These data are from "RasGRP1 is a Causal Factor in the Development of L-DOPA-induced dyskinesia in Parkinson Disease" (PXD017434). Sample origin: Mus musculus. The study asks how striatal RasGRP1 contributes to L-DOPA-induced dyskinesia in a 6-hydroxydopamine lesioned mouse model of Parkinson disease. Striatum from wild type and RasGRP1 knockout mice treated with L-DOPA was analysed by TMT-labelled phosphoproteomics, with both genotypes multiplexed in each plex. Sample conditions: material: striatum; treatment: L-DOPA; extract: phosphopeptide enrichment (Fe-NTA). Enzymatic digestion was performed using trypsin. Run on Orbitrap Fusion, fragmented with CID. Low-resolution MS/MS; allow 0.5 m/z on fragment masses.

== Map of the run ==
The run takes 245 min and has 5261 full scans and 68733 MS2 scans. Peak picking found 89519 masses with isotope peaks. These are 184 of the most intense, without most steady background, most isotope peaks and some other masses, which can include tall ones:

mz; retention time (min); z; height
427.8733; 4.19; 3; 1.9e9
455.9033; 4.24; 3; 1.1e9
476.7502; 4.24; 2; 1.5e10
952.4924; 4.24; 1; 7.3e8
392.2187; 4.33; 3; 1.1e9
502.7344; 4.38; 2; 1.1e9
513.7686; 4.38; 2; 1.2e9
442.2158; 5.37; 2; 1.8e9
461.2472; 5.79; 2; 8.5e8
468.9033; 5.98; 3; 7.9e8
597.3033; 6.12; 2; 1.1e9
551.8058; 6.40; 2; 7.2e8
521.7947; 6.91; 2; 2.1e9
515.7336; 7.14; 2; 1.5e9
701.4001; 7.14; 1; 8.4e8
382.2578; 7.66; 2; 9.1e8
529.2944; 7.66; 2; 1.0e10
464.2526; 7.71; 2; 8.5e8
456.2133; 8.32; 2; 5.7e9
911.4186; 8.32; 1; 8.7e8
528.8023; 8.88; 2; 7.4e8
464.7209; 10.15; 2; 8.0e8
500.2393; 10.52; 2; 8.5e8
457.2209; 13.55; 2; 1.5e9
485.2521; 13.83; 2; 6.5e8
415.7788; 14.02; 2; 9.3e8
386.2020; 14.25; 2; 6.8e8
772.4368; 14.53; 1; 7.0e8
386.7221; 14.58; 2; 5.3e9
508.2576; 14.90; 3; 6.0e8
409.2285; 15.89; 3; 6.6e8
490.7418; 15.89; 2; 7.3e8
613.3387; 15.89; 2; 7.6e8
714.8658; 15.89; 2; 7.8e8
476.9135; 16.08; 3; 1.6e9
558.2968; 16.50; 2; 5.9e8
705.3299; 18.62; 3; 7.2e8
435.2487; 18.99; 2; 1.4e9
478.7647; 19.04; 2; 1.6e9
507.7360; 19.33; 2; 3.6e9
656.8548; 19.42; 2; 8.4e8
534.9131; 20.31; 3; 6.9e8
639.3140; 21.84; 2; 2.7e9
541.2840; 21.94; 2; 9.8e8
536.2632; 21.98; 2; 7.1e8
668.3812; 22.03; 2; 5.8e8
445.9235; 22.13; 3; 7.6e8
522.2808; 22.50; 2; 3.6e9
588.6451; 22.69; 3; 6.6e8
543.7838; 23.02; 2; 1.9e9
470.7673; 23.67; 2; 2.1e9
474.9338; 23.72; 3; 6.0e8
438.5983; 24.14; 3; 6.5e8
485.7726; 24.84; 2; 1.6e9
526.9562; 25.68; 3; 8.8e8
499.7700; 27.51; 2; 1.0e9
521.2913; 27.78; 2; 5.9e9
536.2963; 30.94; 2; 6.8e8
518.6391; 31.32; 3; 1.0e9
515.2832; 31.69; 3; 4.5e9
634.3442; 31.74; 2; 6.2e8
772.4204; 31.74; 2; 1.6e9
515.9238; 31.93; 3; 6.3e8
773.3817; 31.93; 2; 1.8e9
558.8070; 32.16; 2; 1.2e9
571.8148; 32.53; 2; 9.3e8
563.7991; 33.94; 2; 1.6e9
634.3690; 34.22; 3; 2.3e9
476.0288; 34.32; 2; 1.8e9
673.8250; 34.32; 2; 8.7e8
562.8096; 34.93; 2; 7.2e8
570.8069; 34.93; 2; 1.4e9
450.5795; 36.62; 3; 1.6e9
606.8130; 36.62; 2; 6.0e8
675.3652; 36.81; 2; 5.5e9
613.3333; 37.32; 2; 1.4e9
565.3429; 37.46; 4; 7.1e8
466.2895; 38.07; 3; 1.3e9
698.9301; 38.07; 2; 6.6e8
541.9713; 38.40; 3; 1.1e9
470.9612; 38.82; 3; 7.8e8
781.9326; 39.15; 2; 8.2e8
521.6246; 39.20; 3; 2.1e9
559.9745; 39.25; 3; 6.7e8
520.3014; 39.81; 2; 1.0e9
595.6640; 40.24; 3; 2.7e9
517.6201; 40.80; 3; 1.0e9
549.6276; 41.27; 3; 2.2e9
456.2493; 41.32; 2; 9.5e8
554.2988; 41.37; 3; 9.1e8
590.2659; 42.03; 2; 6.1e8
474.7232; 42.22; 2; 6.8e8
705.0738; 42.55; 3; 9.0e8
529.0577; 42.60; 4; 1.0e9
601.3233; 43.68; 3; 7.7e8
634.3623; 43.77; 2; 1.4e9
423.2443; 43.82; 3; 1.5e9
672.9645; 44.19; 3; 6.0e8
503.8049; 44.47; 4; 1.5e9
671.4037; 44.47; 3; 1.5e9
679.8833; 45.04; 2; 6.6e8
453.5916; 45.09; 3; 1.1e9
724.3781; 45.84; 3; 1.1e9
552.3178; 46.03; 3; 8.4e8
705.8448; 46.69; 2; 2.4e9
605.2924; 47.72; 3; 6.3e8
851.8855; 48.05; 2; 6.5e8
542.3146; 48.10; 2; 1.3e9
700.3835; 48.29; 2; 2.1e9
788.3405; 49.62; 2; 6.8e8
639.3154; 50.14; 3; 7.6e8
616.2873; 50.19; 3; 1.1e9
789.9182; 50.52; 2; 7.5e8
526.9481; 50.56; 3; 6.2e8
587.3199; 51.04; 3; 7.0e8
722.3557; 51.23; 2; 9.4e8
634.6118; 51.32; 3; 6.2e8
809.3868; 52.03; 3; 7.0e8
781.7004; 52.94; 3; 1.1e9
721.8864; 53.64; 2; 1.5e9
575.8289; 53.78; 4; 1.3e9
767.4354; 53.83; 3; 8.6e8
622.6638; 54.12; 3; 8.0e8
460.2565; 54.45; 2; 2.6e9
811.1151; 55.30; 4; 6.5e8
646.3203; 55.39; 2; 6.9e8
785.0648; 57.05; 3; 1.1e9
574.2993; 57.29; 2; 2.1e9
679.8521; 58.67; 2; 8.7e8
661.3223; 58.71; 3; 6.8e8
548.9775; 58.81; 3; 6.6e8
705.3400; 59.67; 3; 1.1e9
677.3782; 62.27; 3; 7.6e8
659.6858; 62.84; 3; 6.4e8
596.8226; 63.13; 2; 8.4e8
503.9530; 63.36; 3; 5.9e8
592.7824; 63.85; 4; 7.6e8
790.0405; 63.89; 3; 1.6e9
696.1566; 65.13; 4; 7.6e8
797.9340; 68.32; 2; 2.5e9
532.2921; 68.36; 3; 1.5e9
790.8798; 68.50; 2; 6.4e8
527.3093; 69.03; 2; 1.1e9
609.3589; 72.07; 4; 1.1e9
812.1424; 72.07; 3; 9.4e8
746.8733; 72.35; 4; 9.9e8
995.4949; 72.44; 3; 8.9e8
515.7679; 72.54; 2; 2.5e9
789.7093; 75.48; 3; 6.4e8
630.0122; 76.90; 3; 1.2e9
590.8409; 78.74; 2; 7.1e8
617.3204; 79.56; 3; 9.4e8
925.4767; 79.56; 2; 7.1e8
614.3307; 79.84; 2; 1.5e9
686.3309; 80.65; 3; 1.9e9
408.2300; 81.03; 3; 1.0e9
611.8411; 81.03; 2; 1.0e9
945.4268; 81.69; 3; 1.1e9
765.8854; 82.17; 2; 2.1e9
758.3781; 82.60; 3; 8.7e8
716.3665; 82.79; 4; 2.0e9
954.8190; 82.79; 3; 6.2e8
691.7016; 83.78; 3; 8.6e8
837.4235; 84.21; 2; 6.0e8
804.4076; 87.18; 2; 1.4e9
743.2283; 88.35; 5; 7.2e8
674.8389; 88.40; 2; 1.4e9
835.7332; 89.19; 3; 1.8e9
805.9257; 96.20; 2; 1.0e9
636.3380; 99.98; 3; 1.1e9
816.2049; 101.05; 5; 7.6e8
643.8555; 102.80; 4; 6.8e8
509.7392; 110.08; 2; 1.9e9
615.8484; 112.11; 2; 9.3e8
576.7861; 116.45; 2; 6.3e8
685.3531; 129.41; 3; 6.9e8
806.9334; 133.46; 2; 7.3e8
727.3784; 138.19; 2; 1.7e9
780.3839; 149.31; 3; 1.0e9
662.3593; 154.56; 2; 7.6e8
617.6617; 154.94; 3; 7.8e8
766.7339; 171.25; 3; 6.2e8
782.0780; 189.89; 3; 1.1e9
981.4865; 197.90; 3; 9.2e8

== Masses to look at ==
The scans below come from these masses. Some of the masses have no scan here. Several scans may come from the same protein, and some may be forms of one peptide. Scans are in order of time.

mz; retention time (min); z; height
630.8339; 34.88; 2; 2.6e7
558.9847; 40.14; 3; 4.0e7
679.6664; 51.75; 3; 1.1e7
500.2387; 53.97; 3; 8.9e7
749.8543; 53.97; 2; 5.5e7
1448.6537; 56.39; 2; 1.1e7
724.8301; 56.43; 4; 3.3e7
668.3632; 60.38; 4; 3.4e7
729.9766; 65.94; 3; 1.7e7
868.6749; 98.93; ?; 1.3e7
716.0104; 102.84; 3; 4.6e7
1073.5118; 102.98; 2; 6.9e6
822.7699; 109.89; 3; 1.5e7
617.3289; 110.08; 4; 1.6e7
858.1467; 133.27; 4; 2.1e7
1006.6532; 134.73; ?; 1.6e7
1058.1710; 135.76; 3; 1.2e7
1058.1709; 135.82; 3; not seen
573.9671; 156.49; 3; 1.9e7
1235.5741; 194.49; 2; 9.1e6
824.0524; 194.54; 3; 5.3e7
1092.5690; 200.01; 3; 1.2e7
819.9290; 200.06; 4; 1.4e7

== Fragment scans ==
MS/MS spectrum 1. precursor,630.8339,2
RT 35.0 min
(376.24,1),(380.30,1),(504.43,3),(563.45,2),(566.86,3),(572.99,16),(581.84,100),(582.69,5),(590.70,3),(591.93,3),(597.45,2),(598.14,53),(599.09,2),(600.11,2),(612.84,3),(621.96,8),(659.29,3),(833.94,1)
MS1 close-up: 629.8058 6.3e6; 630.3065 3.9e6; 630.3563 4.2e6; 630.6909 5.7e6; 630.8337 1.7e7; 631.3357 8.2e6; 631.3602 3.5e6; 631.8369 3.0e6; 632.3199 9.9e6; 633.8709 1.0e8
Fragment ions:
504.43	y2 +QK[TMT6plex]
659.29	b5-H3PO4
581.84	p-H3PO4^2+
621.96	p-H2O^2+
Ranked matches:
1. [TMT6plex]-SVSSS[Phospho]QK[TMT6plex] | 50%
2. [TMT6plex]-SVS[Phospho]SSQK[TMT6plex] | 20%
3. [TMT6plex]-SVSS[Phospho]SQK[TMT6plex] | 15%
4. [TMT6plex]-S[Phospho]VSSSQK[TMT6plex] | 10%
Same sequence; the site is what is uncertain.

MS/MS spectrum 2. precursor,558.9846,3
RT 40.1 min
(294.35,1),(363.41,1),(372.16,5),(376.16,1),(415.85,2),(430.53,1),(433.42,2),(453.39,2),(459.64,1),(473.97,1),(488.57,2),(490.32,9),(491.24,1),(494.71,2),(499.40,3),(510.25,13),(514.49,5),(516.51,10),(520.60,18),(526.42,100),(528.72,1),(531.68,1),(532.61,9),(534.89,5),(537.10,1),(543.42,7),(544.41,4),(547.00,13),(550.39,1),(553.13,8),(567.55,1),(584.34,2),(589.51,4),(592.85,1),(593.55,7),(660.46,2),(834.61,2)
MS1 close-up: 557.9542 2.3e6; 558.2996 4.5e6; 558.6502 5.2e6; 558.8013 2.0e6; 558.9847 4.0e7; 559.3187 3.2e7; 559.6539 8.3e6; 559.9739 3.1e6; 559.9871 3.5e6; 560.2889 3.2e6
Fragment ions:
490.32	y3 +GGK[TMT6plex]
589.51	y4 +V
660.46	y5 +A
834.61	y7 +SS
593.55	b7^2+
499.40	b5-H2O^2+
534.89	b6-H2O^2+
526.42	p-H3PO4^3+
553.13	p-H2O^3+
491.24	y3 iso1
Ranked matches:
1. [TMT6plex]-K[TMT6plex]SS[Phospho]SSAVGGK[TMT6plex] | 65%
2. [TMT6plex]-K[TMT6plex]S[Phospho]SSSAVGGK[TMT6plex] | 30%
Same sequence; the site is what is uncertain.

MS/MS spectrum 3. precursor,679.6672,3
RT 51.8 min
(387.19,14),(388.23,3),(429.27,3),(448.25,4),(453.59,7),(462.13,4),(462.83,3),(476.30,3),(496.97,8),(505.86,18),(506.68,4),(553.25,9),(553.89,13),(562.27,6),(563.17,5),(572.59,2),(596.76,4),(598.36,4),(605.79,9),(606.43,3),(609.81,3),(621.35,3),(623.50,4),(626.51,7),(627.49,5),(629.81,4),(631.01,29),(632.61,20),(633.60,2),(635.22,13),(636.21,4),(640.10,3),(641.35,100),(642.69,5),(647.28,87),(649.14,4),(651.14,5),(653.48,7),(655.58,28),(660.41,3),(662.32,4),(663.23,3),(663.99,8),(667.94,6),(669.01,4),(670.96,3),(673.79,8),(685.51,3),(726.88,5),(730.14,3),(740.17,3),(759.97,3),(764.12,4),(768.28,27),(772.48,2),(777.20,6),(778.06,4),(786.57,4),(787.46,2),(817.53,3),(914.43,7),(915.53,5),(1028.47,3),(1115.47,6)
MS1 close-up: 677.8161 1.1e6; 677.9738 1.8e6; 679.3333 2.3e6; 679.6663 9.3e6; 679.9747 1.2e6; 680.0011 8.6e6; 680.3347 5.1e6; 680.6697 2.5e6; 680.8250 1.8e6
Fragment ions:
387.19	y3 +PDR
740.17	y6 +ATT[Phospho]
914.43	y8 +SS
598.36	b4
786.57	b6 +ST
605.79	b10^2+
553.25	b9-H2O^2+
777.20	b14-H3PO4^2+
647.28	p-H3PO4^3+
673.79	p-H2O^3+
388.23	y3 iso1
787.46	b6 iso1
915.53	y8 iso1
Ranked matches:
1. [TMT6plex]-TPVASTHSISSATT[Phospho]PDR | 75%
2. [TMT6plex]-TPVASTHSISSAT[Phospho]TPDR | 10%
3. [TMT6plex]-TPVASTHSISS[Phospho]ATTPDR | 10%
4. [TMT6plex]-TPVASTHSIS[Phospho]SATTPDR | 5%
Same sequence; the site is what is uncertain.

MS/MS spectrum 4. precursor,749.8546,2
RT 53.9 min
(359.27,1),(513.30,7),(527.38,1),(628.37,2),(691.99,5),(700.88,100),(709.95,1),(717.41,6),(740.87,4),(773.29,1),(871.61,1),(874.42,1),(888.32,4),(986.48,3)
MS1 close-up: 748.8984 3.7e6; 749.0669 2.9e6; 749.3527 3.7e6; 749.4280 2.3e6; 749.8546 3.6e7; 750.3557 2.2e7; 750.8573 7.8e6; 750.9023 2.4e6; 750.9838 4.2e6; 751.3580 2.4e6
Fragment ions:
628.37	y3 +DHK[TMT6plex]
986.48	b6
527.38	b3-H3PO4
773.29	b5-H3PO4
888.32	b6-H3PO4
700.88	p-H3PO4^2+
740.87	p-H2O^2+
Ranked matches:
1. [TMT6plex]-EVS[Phospho]MDDHK[TMT6plex] | 99%

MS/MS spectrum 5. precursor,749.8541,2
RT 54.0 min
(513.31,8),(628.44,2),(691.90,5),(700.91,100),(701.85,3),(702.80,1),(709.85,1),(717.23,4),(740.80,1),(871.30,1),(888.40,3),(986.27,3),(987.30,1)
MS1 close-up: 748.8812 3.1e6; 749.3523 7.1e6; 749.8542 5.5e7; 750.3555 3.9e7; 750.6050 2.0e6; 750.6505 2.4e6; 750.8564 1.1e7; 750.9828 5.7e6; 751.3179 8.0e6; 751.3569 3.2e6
Fragment ions:
513.31	y2 +HK[TMT6plex]
628.44	y3 +D
871.30	b5
986.27	b6 +D
888.40	b6-H3PO4
700.91	p-H3PO4^2+
987.30	b6 iso1
Ranked matches:
1. [TMT6plex]-EVS[Phospho]MDDHK[TMT6plex] | 90%

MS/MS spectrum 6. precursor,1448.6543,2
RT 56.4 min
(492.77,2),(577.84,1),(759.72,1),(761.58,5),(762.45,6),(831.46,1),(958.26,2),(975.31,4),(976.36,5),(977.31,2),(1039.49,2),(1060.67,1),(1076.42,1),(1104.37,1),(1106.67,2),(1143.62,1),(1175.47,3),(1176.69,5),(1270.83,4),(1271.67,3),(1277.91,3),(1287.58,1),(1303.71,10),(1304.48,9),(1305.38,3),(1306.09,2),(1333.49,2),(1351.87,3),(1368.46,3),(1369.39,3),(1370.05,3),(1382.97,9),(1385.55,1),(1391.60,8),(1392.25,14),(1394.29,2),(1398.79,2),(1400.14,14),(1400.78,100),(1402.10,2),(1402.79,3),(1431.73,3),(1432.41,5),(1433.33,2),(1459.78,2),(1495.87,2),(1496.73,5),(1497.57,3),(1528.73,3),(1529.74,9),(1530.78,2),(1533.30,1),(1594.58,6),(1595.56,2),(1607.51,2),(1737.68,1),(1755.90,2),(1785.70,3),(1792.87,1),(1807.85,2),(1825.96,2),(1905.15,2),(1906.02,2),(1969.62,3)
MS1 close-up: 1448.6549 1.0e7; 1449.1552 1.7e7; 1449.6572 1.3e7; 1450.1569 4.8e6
Fragment ions:
761.58	y5
1368.46	y10
1496.73	y11 +Q
975.31	b8
1175.47	b10 +EA
1303.71	b11 +Q
1400.78	b12 +P
1528.73	b13 +Q
1270.83	y10-H3PO4
1398.79	y11-H3PO4
1495.87	y12-H3PO4
1400.14	p-H3PO4^2+
1369.39	y10 iso1
1497.57	y11 iso1
Ranked matches:
1. [TMT6plex]-DGGGENTDEAQPQPQSQS[Phospho]PSSNK[TMT6plex] | 70%
2. [TMT6plex]-DGGGENTDEAQPQPQS[Phospho]QSPSSNK[TMT6plex] | 25%
Same sequence; the site is what is uncertain.

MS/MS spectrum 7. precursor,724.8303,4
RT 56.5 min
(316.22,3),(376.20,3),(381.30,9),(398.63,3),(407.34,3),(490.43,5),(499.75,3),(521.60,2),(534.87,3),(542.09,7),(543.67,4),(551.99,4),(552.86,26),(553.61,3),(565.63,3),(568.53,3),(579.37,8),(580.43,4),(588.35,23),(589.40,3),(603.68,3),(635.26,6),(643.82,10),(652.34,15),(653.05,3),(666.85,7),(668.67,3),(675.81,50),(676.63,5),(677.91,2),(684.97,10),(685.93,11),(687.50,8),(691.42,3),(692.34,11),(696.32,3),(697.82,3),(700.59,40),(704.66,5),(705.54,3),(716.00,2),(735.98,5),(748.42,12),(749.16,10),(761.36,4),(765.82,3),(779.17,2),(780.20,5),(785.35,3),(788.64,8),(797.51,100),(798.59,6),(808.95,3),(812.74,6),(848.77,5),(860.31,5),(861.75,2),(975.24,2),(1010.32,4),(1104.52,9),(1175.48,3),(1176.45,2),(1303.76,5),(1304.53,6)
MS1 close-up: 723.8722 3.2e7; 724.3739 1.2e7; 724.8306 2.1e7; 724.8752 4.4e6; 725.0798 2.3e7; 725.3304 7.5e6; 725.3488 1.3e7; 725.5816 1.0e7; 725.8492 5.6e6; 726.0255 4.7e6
Fragment ions:
376.20	y1 +K[TMT6plex]
490.43	y2 +N
761.36	y5 +PSS
381.30	y5^2+
684.97	y10^2+
749.16	y11^2+ +Q
797.51	y12^2+ +P
860.31	b7
1104.52	b9 +DE
552.86	b9^2+
1175.48	b10 +A
588.35	b10^2+
1303.76	b11 +Q
652.34	b11^2+
748.42	y12-H3PO4^2+
700.59	p-H3PO4^4+
1176.45	b10 iso1
Ranked matches:
1. [TMT6plex]-DGGGENTDEAQPQPQSQS[Phospho]PSSNK[TMT6plex] | 60%
2. [TMT6plex]-DGGGENTDEAQPQPQS[Phospho]QSPSSNK[TMT6plex] | 25%
Same sequence; the site is what is uncertain.

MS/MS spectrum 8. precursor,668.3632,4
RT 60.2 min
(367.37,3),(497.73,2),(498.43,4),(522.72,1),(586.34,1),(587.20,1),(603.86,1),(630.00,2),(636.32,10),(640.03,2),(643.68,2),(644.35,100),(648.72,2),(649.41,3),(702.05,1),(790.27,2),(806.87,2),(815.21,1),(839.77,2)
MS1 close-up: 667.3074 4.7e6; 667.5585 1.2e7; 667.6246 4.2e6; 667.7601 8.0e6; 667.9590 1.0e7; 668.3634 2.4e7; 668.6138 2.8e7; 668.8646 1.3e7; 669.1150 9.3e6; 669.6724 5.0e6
Fragment ions:
367.37	y2^2+ +K[TMT6plex]K[TMT6plex]
644.35	p-H3PO4^4+
Ranked matches:
1. [TMT6plex]-DK[TMT6plex]YEPAAVS[Phospho]EHGDK[TMT6plex]K[TMT6plex] | 70%
2. [TMT6plex]-DK[TMT6plex]Y[Phospho]EPAAVSEHGDK[TMT6plex]K[TMT6plex] | 20%
Same sequence; the site is what is uncertain.

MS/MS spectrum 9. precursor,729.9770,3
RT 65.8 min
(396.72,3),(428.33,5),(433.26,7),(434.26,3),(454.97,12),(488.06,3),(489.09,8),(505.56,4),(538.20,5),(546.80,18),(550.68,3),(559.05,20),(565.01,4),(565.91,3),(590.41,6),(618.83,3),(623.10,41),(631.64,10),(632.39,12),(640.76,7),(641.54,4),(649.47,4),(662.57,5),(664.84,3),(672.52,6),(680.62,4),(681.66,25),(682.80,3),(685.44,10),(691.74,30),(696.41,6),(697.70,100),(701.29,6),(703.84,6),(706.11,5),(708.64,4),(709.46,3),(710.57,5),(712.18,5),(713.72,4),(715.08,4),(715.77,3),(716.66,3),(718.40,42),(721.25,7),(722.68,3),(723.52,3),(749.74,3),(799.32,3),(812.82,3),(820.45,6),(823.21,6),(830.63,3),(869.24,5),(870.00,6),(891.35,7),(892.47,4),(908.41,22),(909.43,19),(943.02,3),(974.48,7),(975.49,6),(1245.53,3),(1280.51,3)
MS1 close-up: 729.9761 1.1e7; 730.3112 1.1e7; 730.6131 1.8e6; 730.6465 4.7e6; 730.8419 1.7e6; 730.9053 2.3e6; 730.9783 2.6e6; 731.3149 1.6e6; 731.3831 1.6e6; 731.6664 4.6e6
Fragment ions:
428.33	y4
696.41	y6 +TS[Phospho]
908.41	y8 +PD
454.97	y8^2+
799.32	y15^2+
489.09	b7^2+
546.80	b8^2+ +D
590.41	b9^2+ +S
1280.51	b10 +T
631.64	b10-H2O^2+
697.70	p-H3PO4^3+
Ranked matches:
1. [TMT6plex]-HGS[Phospho]LSADDSTPDTS[Phospho]PGVR | 50%
2. [TMT6plex]-HGSLS[Phospho]ADDSTPDTS[Phospho]PGVR | 40%
Same sequence; the site is what is uncertain.

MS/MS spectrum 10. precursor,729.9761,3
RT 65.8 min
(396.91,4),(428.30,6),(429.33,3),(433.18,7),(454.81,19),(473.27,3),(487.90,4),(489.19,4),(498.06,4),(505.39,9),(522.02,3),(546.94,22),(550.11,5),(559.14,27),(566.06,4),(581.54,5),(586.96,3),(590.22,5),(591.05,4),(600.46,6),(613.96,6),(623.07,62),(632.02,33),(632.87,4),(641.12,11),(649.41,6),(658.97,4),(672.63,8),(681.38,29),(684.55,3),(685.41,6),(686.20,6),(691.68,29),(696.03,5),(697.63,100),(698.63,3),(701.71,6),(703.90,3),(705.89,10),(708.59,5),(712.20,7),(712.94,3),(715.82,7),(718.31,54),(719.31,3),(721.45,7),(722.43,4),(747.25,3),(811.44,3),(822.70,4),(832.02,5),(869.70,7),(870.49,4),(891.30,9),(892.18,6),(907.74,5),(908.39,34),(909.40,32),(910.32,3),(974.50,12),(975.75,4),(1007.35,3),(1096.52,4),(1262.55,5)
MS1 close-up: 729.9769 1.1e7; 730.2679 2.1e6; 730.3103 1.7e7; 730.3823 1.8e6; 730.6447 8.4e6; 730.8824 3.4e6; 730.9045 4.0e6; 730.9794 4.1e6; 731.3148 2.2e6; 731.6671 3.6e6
Fragment ions:
428.30	y4
811.44	y7 +DTS[Phospho]
908.39	y8 +P
454.81	y8^2+
505.39	y9^2+ +T
1096.52	y10 +S
546.94	b8^2+
590.22	b9^2+ +S
641.12	b10^2+ +T
891.30	y8-NH3
632.02	b10-H2O^2+
832.02	b14-H3PO4^2+
697.63	p-H3PO4^3+
892.18	y8-NH3 iso1
Ranked matches:
1. [TMT6plex]-HGS[Phospho]LSADDSTPDTS[Phospho]PGVR | 50%
2. [TMT6plex]-HGSLS[Phospho]ADDSTPDTS[Phospho]PGVR | 45%
Same sequence; the site is what is uncertain.

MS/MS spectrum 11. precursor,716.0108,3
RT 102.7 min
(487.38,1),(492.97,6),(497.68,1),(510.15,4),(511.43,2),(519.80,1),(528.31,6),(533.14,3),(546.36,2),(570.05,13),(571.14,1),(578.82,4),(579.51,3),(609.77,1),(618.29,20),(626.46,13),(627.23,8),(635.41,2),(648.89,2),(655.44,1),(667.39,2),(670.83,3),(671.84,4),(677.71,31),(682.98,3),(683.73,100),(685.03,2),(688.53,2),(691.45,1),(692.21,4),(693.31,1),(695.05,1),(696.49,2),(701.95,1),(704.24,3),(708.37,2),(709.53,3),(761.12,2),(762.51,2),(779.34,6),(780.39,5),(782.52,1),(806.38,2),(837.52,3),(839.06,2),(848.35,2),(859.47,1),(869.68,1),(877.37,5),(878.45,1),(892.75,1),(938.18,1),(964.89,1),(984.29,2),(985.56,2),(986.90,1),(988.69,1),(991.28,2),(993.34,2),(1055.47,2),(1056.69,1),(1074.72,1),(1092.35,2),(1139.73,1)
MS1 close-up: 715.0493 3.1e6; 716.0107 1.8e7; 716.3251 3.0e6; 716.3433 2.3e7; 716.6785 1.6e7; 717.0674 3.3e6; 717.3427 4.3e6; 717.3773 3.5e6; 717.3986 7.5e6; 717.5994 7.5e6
Fragment ions:
510.15	y4
677.71	y5 +S[Phospho]
806.38	y6 +E
877.37	y7 +A
837.52	b6
1055.47	b8 +FA
528.31	b8^2+
578.82	b9^2+ +T
670.83	b11^2+ +LA
779.34	y7-H3PO4
570.05	b9-H2O^2+
626.46	b10-H2O^2+
683.73	p-H3PO4^3+
878.45	y7 iso1
Ranked matches:
1. [TMT6plex]-AQTSYGFATLAES[Phospho]PHTR | 98%

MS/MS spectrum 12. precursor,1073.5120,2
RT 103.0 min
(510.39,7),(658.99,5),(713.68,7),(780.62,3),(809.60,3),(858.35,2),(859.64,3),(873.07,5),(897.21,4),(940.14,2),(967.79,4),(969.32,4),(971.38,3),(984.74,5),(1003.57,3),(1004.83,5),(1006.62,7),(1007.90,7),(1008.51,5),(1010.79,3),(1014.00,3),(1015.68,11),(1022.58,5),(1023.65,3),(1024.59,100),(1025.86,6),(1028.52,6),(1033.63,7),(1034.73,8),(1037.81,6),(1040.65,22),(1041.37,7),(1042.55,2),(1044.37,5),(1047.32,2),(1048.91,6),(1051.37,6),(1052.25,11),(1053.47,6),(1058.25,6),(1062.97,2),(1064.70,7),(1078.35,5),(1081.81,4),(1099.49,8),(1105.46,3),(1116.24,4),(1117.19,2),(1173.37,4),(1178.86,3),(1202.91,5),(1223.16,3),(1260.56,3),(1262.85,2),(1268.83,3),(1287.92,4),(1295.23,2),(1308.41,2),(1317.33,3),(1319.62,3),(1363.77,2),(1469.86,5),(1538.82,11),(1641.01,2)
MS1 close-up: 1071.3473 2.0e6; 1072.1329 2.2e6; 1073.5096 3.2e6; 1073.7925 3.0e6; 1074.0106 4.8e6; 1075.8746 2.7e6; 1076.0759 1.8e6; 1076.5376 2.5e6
Fragment ions:
510.39	y4
780.62	b5
984.74	b7 +GF
1469.86	b12
1268.83	y12-H3PO4
1538.82	b13-H3PO4
809.60	a6
1024.59	p-H3PO4^2+
Ranked matches:
1. [TMT6plex]-AQTSYGFATLAES[Phospho]PHTR | 85%
2. something else | 15%

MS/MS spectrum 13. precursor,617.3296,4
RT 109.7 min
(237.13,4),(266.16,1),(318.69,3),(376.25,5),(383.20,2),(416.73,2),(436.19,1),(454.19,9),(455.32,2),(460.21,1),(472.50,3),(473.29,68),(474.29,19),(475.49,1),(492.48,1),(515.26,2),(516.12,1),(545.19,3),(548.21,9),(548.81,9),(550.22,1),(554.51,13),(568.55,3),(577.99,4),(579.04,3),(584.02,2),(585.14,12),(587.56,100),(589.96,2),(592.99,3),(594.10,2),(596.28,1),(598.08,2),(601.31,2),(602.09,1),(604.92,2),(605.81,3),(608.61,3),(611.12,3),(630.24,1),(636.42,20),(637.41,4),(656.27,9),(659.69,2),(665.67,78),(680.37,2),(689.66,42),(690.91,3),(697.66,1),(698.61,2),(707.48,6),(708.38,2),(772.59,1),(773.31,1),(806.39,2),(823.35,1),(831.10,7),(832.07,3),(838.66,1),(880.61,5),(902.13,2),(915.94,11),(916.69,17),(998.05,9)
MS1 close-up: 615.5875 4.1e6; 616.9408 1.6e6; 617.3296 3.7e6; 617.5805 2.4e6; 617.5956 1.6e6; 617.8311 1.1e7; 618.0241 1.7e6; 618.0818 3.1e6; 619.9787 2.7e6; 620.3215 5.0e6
Fragment ions:
376.25	y1 +K[TMT6plex]
473.29	y2 +P
237.13	y2^2+
636.42	y3 +Y
318.69	y3^2+
707.48	y4 +A
548.81	b7^2+
689.66	b10^2+ +PAI
831.10	b13^2+ +PSV
554.51	b13^3+
880.61	b14^2+ +V
587.56	b14^3+
915.94	b15^2+ +A
665.67	b16^3+ +Y
592.99	y9-H2O^2+
454.19	b10-H2O^3+ or b10-NH3^3+
474.29	y2 iso1
708.38	y4 iso1
Ranked matches:
1. [TMT6plex]-RY[Phospho]SDHAGPAIPSVVAYPK[TMT6plex] | 60%
2. [TMT6plex]-RYS[Phospho]DHAGPAIPSVVAYPK[TMT6plex] | 40%
Same sequence; the site is what is uncertain.

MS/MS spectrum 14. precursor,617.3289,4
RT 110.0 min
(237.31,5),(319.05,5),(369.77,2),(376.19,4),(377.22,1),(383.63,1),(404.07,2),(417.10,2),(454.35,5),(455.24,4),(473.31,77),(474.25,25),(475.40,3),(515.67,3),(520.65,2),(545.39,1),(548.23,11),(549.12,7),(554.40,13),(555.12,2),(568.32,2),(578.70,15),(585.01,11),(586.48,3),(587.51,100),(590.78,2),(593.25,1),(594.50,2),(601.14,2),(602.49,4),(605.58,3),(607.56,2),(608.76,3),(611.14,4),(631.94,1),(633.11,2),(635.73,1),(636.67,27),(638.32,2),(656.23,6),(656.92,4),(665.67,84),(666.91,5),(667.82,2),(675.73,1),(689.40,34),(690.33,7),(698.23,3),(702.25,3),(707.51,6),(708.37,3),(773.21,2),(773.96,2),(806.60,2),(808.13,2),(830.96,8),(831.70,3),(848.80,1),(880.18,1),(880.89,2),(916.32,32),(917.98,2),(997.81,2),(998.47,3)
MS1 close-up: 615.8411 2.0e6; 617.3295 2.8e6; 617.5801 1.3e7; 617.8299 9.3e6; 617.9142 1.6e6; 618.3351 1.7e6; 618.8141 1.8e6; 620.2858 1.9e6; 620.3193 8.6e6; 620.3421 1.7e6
Fragment ions:
376.19	y1 +K[TMT6plex]
473.31	y2 +P
237.31	y2^2+
707.51	y4 +AY
830.96	b13^2+
554.40	b13^3+
587.51	b14^3+ +V
916.32	b15^2+ +A
665.67	b16^3+ +Y
698.23	b3-H2O
578.70	y15-H2O^3+ or y15-NH3^3+
689.40	b10^2+ or y4-H2O
377.22	y1 iso1
474.25	y2 iso1
708.37	y4 iso1
Ranked matches:
1. [TMT6plex]-RY[Phospho]SDHAGPAIPSVVAYPK[TMT6plex] | 85%
2. [TMT6plex]-RYS[Phospho]DHAGPAIPSVVAYPK[TMT6plex] | 10%
Same sequence; the site is what is uncertain.

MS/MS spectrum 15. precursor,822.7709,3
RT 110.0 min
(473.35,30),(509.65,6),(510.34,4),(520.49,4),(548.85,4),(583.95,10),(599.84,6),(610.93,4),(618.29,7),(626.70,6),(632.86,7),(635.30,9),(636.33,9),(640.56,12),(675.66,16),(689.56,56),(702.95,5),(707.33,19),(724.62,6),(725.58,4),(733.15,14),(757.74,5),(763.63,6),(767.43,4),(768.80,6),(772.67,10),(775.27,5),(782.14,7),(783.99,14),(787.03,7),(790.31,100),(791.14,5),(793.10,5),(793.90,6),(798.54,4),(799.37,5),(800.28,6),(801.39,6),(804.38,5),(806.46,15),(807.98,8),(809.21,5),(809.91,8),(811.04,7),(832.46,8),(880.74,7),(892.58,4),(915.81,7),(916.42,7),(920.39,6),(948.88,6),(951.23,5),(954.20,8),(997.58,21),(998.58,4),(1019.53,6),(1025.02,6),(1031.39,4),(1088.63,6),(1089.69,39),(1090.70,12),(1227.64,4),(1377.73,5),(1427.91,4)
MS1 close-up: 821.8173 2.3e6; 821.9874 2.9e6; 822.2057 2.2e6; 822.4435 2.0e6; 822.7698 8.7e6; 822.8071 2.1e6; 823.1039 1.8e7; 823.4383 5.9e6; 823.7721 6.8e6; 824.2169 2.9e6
Fragment ions:
473.35	y2 +PK[TMT6plex]
707.33	y4 +AY
806.46	y5 +V
1089.69	y8 +PSV
1427.91	y12
1377.73	b10
689.56	b10^2+
997.58	b16^2+
583.95	b9-H3PO4^2+
640.56	b10-H3PO4^2+
782.14	b13-H3PO4^2+
790.31	p-H3PO4^3+
1090.70	y8 iso1
Ranked matches:
1. [TMT6plex]-RYS[Phospho]DHAGPAIPSVVAYPK[TMT6plex] | 70%
2. [TMT6plex]-RY[Phospho]SDHAGPAIPSVVAYPK[TMT6plex] | 25%
Same sequence; the site is what is uncertain.

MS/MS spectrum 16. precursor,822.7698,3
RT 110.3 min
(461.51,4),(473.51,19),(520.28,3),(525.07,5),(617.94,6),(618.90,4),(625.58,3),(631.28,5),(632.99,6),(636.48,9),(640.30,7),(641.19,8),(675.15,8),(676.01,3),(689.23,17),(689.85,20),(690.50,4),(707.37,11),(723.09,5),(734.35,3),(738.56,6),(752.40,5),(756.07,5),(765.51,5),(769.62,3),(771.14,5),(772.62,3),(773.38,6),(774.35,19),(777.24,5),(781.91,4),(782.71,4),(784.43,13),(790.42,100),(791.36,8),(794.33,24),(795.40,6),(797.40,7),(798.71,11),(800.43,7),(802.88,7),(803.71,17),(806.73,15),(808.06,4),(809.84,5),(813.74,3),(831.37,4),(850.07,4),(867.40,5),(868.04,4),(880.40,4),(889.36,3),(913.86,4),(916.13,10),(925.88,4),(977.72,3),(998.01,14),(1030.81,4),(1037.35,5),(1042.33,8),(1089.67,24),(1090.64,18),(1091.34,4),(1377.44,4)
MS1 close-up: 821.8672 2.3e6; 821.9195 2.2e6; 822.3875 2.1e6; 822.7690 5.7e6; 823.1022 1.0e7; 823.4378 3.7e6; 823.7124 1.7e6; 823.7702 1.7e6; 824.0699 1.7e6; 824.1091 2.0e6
Same neutral mass as scan 14, in a different charge state and at about the same time. A modification may sit on another residue here, which would move the fragments between the two sites. The peaks in common include scan 14's b15^2+, y2 and y4.
Fragment ions:
473.51	y2 +PK[TMT6plex]
636.48	y3 +Y
707.37	y4 +A
806.73	y5 +V
1089.67	y8 +PSV
916.13	b15^2+
690.50	y4-NH3
689.23	b11-H3PO4^2+ or b10^2+
790.42	p-H3PO4^3+
1090.64	y8 iso1
Ranked matches:
1. [TMT6plex]-RYS[Phospho]DHAGPAIPSVVAYPK[TMT6plex] | 50%
2. [TMT6plex]-RY[Phospho]SDHAGPAIPSVVAYPK[TMT6plex] | 45%
Same sequence; the site is what is uncertain.

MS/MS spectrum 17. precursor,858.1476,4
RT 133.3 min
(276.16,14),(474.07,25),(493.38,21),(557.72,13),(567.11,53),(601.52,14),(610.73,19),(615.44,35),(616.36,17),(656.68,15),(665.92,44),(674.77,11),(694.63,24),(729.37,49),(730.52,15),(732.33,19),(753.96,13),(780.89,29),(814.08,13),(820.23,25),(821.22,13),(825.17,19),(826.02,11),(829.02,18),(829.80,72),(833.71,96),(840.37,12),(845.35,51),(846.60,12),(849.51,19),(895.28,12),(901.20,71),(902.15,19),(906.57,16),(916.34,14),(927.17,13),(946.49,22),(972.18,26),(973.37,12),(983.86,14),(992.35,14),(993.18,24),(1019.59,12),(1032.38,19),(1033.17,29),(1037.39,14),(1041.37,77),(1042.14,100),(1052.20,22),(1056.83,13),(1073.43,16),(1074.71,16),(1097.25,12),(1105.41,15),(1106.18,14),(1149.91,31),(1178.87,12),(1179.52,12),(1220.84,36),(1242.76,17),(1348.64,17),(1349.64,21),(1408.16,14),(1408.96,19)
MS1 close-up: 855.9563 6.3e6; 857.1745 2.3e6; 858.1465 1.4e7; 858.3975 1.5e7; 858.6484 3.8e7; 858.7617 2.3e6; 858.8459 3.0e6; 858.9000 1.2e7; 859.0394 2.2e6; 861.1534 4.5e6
Fragment ions:
276.16	y2 +TR
615.44	y5 +PLE
729.37	y6 +N
1073.43	y9 +TNE
993.18	y16^2+
1041.37	y17^2+ +P
1149.91	y19^2+ +SE
1242.76	y21^2+ +GE
1349.64	y23^2+ +LT
732.33	b5
845.35	b6 +L
946.49	b7 +T
1348.64	b11
916.34	b15^2+
1105.41	b18^2+ +S[Phospho]PD
1179.52	b19^2+ +F
840.37	y7-H2O
829.02	b14-H2O^2+ or y21^3+
829.80	y14-H3PO4^2+ or y22-H3PO4^3+
1056.83	b18-H3PO4^2+ or y18-H3PO4^2+
1220.84	y10 or b20-H2O^2+
833.71	p-H3PO4^4+
616.36	y5 iso1
730.52	y6 iso1
Ranked matches:
1. [TMT6plex]-VDNSSLTGESEPQTRS[Phospho]PDFTNENPLETR | 80%
2. [TMT6plex]-VDNSSLTGESEPQT[Phospho]RSPDFTNENPLETR | 15%
Same sequence; the site is what is uncertain.

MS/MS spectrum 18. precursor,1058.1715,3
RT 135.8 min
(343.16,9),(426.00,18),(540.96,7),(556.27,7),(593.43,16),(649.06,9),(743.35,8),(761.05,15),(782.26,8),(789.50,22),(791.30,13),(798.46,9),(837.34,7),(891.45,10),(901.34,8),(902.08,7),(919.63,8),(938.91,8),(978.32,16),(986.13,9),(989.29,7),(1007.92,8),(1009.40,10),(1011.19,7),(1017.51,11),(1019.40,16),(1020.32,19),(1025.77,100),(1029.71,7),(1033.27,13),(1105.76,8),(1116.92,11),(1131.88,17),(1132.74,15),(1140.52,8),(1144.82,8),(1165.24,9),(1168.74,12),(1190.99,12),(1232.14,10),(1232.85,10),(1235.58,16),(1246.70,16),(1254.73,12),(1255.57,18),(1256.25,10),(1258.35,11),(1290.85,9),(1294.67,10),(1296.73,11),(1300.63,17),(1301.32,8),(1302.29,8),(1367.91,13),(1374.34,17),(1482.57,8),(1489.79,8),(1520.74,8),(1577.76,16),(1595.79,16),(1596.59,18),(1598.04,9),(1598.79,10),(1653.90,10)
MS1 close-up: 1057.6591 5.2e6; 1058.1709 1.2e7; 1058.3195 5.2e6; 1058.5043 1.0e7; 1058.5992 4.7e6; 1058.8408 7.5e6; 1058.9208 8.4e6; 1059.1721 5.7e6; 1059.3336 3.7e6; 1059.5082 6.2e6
Fragment ions:
593.43	y5
891.45	y8 +NLA
1019.40	y9 +Q
1235.58	y11 +SE
1520.74	y14 +PST
761.05	y14^2+
1577.76	y15 +G
938.91	y18^2+ +ADL
1131.88	y22^2+
343.16	b1 +[TMT6plex]-L
1168.74	b10
1296.73	b11 +Q
649.06	b11^2+
1482.57	b13 +AD
1595.79	b14 +L
798.46	b14^2+
1255.57	b23^2+
1290.85	b24^2+ +A
1374.34	b25^2+ +S[Phospho]
789.50	y15^2+ or b14-H2O^2+
1025.77	p-H3PO4^3+
Ranked matches:
1. [TMT6plex]-LPSGPTEAEGQADLGPSTSEQNLAS[Phospho]PGPR | 98%

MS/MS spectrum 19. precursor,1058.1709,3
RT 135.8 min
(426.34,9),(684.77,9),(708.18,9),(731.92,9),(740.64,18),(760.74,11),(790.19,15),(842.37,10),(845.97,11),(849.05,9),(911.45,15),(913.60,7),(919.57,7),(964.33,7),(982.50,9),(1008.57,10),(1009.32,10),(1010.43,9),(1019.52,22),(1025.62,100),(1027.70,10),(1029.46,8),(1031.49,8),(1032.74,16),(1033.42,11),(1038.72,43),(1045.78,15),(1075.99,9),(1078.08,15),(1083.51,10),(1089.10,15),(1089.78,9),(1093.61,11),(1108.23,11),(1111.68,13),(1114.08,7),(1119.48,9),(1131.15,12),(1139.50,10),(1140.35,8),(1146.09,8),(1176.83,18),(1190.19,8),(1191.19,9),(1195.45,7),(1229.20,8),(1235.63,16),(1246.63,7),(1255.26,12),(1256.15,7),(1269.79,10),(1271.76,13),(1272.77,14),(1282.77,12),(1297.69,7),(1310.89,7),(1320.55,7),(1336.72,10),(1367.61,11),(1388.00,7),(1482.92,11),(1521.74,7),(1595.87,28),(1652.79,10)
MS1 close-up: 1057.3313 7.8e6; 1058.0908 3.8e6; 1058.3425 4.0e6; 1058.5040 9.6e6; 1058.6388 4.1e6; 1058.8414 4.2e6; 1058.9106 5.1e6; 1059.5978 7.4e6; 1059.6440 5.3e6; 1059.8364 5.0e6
Same precursor as scan 18 and at about the same time. Shared peaks include scan 18's b13, b14, b23^2+, y9 and y11.
Fragment ions:
426.34	y4
1019.52	y9
1235.63	y11 +SE
1336.72	y12 +T
845.97	y16^2+
1031.49	y20^2+
911.45	b7
1111.68	b9 +AE
1482.92	b13
1595.87	b14 +L
1652.79	b15 +G
1255.26	b23^2+
740.64	y15-H3PO4^2+
1093.61	b9-H2O
982.50	b8 or y20-H3PO4^2+
1025.62	p-H3PO4^3+
Ranked matches:
1. [TMT6plex]-LPSGPTEAEGQADLGPSTSEQNLAS[Phospho]PGPR | 90%

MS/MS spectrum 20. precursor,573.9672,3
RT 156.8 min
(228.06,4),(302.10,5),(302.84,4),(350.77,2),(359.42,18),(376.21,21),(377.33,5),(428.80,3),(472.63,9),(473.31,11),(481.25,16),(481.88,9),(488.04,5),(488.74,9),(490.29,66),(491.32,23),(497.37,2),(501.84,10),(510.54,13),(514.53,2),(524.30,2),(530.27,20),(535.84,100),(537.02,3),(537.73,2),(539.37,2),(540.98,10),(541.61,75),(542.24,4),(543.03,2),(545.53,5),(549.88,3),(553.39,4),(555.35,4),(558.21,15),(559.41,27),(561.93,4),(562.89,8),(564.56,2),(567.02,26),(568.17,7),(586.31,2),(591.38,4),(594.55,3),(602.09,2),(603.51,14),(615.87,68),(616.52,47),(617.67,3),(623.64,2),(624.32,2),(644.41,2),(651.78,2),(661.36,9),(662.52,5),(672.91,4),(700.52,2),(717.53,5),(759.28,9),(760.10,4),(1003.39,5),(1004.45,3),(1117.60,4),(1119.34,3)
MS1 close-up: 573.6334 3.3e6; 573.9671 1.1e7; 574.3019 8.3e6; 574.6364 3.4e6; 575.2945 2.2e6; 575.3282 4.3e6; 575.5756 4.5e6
Fragment ions:
376.21	y1 +K[TMT6plex]
490.29	y2 +N
603.51	y3 +L
717.53	y4 +N
481.25	y6^2+ +PF
759.28	b4
428.80	b5^2+ +P
1003.39	b6 +F
1117.60	b7 +N
559.41	b7^2+
615.87	b8^2+ +L
473.31	y2-NH3
586.31	y3-NH3
661.36	b4-H3PO4
510.54	b7-H3PO4^2+
567.02	b8-H3PO4^2+
541.61	p-H3PO4^3+
377.33	y1 iso1
491.32	y2 iso1
662.52	b4-H3PO4 iso1
760.10	b4 iso1
1004.45	b6 iso1
Ranked matches:
1. [TMT6plex]-QS[Phospho]SFPFNLNK[TMT6plex] | 55%
2. [TMT6plex]-QSS[Phospho]FPFNLNK[TMT6plex] | 40%
Same sequence; the site is what is uncertain.

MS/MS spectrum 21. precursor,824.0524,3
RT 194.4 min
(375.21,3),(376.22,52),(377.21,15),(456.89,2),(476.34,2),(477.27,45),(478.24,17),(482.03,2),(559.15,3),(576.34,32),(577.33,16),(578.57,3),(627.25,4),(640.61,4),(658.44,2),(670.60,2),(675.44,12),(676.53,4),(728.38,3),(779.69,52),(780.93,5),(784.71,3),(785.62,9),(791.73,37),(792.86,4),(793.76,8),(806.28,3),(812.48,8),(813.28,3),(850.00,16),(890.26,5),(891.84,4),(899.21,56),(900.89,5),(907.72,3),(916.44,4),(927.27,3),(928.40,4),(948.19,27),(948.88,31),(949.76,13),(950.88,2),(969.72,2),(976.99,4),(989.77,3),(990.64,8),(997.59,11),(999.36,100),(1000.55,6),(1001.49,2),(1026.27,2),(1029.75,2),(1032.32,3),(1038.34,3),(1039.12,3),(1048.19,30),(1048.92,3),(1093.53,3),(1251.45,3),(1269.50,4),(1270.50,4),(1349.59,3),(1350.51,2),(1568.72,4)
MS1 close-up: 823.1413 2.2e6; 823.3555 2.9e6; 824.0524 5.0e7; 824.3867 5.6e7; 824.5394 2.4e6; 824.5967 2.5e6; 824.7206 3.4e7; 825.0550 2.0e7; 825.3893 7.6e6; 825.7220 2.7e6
Fragment ions:
376.22	y1 +K[TMT6plex]
477.27	y2 +T
576.34	y3 +V
675.44	y4 +V
997.59	b17^2+
1048.19	b18^2+ +T
658.44	y4-NH3
927.27	b8-H3PO4
1269.50	b11-H3PO4
899.21	b16-H3PO4^2+
948.88	b17-H3PO4^2+
999.36	b18-H3PO4^2+
791.73	p-H3PO4^3+
377.21	y1 iso1
478.24	y2 iso1
676.53	y4 iso1
Ranked matches:
1. [Acetyl]-S[Phospho]GEDEQQEQTIAEDLVVTK[TMT6plex] | 85%
2. [Acetyl]-SGEDEQQEQT[Phospho]IAEDLVVTK[TMT6plex] | 15%
Same sequence; the site is what is uncertain.

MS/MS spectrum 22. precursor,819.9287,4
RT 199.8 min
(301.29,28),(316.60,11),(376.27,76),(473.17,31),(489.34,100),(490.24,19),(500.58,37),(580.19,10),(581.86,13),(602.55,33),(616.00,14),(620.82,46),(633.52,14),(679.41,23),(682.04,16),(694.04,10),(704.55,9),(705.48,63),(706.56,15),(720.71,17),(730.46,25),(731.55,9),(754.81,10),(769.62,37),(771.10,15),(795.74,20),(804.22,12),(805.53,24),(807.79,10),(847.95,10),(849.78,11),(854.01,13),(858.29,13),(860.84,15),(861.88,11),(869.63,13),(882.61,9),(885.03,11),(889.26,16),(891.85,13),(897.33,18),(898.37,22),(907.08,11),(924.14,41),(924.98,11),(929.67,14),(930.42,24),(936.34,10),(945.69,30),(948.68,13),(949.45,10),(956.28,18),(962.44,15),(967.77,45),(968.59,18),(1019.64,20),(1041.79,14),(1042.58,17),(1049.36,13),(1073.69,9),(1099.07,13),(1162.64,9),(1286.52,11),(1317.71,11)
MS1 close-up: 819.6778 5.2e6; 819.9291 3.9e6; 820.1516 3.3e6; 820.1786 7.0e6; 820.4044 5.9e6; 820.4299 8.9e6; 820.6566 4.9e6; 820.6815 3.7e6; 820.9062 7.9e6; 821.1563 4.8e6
Fragment ions:
376.27	y1 +K[TMT6plex]
489.34	y2 +L
602.55	y3 +L
730.46	y4 +Q
769.62	y11^2+
301.29	b1 +[TMT6plex]-A
705.48	b5
805.53	b13^2+
490.24	y2 iso1
706.56	b5 iso1
731.55	y4 iso1
Ranked matches:
1. [TMT6plex]-APPPLPPVYSMETET[Phospho]PTAEDIQLLK[TMT6plex] with an M+1 precursor | 60%
2. [TMT6plex]-APPPLPPVYSMETETPT[Phospho]AEDIQLLK[TMT6plex] with an M+1 precursor | 20%
3. something else | 20%
Same sequence; the site is what is uncertain.

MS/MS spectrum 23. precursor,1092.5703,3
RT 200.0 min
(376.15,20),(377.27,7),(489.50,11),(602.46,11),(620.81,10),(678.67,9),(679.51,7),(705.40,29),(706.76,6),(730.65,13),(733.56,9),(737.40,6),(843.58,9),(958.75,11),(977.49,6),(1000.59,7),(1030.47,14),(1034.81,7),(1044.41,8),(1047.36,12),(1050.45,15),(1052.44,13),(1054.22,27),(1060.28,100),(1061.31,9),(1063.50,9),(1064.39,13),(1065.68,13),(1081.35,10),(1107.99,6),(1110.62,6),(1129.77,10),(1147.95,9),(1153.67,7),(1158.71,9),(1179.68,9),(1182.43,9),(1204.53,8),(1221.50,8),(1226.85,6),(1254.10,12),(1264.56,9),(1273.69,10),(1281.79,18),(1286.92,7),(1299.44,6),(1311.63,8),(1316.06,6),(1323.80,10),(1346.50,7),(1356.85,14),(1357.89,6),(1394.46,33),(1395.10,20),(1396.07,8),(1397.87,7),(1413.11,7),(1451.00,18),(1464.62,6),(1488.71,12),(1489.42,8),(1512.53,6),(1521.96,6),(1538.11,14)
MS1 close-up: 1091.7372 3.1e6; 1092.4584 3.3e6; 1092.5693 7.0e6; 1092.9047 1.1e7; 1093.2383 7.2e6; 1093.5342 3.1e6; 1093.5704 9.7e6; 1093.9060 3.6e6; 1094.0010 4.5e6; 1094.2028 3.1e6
Fragment ions:
376.15	y1 +K[TMT6plex]
489.50	y2 +L
602.46	y3 +L
730.65	y4 +Q
843.58	y5 +I
958.75	y6 +D
1158.71	y8 +AE
1356.85	y10 +PT
1538.11	y11 +T[Phospho]
1488.71	y24^2+
705.40	b5
1273.69	b21^2+
1394.46	b23^2+ +QL
1451.00	b24^2+ +L
1110.62	b19-H3PO4^2+
1060.28	p-H3PO4^3+
377.27	y1 iso1
1357.89	y10 iso1
Ranked matches:
1. [TMT6plex]-APPPLPPVYSMETET[Phospho]PTAEDIQLLK[TMT6plex] | 40%
2. [TMT6plex]-APPPLPPVY[Phospho]SMETETPTAEDIQLLK[TMT6plex] | 20%
3. [TMT6plex]-APPPLPPVYS[Phospho]METETPTAEDIQLLK[TMT6plex] | 20%
4. [TMT6plex]-APPPLPPVYSMET[Phospho]ETPTAEDIQLLK[TMT6plex] | 10%
Same sequence; the site is what is uncertain.

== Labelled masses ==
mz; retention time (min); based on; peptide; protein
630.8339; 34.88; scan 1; [TMT6plex]-SVSSS[Phospho]QK[TMT6plex] (site uncertain); Mark3
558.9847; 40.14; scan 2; [TMT6plex]-K[TMT6plex]SS[Phospho]SSAVGGK[TMT6plex] (site uncertain); Mark3
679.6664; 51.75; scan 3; [TMT6plex]-TPVASTHSISSATT[Phospho]PDR (site uncertain); Mark3
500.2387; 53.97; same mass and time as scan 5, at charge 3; [TMT6plex]-EVS[Phospho]MDDHK[TMT6plex]; Atp1a1
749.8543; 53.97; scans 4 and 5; [TMT6plex]-EVS[Phospho]MDDHK[TMT6plex]; Atp1a1
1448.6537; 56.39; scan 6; [TMT6plex]-DGGGENTDEAQPQPQSQS[Phospho]PSSNK[TMT6plex] (site uncertain); Ppp2r5d
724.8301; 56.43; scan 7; [TMT6plex]-DGGGENTDEAQPQPQSQS[Phospho]PSSNK[TMT6plex] (site uncertain); Ppp2r5d
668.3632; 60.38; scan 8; [TMT6plex]-DK[TMT6plex]YEPAAVS[Phospho]EHGDK[TMT6plex]K[TMT6plex] (site uncertain); Atp1a1
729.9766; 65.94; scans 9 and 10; [TMT6plex]-HGS[Phospho]LSADDSTPDTS[Phospho]PGVR (site uncertain); C2cd4c
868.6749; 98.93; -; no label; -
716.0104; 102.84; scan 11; [TMT6plex]-AQTSYGFATLAES[Phospho]PHTR; C2cd4c
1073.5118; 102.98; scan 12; [TMT6plex]-AQTSYGFATLAES[Phospho]PHTR; C2cd4c
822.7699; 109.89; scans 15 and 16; [TMT6plex]-RYS[Phospho]DHAGPAIPSVVAYPK[TMT6plex] (site uncertain); Mark3
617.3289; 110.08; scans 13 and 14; [TMT6plex]-RY[Phospho]SDHAGPAIPSVVAYPK[TMT6plex] (site uncertain); Mark3
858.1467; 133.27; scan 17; [TMT6plex]-VDNSSLTGESEPQTRS[Phospho]PDFTNENPLETR (site uncertain); Atp1a1
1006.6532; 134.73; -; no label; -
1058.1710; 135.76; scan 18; [TMT6plex]-LPSGPTEAEGQADLGPSTSEQNLAS[Phospho]PGPR; C2cd4c
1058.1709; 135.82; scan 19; [TMT6plex]-LPSGPTEAEGQADLGPSTSEQNLAS[Phospho]PGPR; C2cd4c
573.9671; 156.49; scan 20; [TMT6plex]-QS[Phospho]SFPFNLNK[TMT6plex] (site uncertain); Ppp2r5d
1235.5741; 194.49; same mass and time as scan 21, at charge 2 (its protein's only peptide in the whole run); [Acetyl]-S[Phospho]GEDEQQEQTIAEDLVVTK[TMT6plex] (site uncertain); Pa2g4 (rests on one peptide)
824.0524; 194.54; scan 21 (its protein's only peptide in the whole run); [Acetyl]-S[Phospho]GEDEQQEQTIAEDLVVTK[TMT6plex] (site uncertain); Pa2g4 (rests on one peptide)
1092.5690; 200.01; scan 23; [TMT6plex]-APPPLPPVYSMETET[Phospho]PTAEDIQLLK[TMT6plex] (site uncertain); Ppp2r5d
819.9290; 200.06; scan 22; [TMT6plex]-APPPLPPVYSMETET[Phospho]PTAEDIQLLK[TMT6plex] with an M+1 precursor (uncertain); Ppp2r5d, if the peptide is right

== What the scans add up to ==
- Scans 1, 2, 3, 13, 14, 15 and 16: 4 peptides of MAP/microtubule affinity-regulating kinase 3 (Mark3, Q03141). These scans cover residues 408-414, 417-434, 454-463 and 536-552 of its 753 residues.
- Scans 4, 5, 8 and 17: 3 peptides of Sodium/potassium-transporting ATPase subunit alpha-1 (Atp1a1, Q8VDN2). These scans cover residues 8-22, 38-45 and 213-240 of its 1023 residues.
- Scans 6, 7, 20 and 23: 3 peptides of Serine/threonine-protein phosphatase 2A 56 kDa regulatory subunit (Ppp2r5d, Q7TNL5). These scans cover residues 28-50, 80-89 and 517-541 of its 595 residues. Scan 22 may belong here too.
- Scans 9, 10, 11, 12, 18 and 19: 3 peptides of C2 calcium-dependent domain-containing protein 4C (C2cd4c, Q5HZI2). These scans cover residues 53-81, 141-157 and 257-274 of its 419 residues.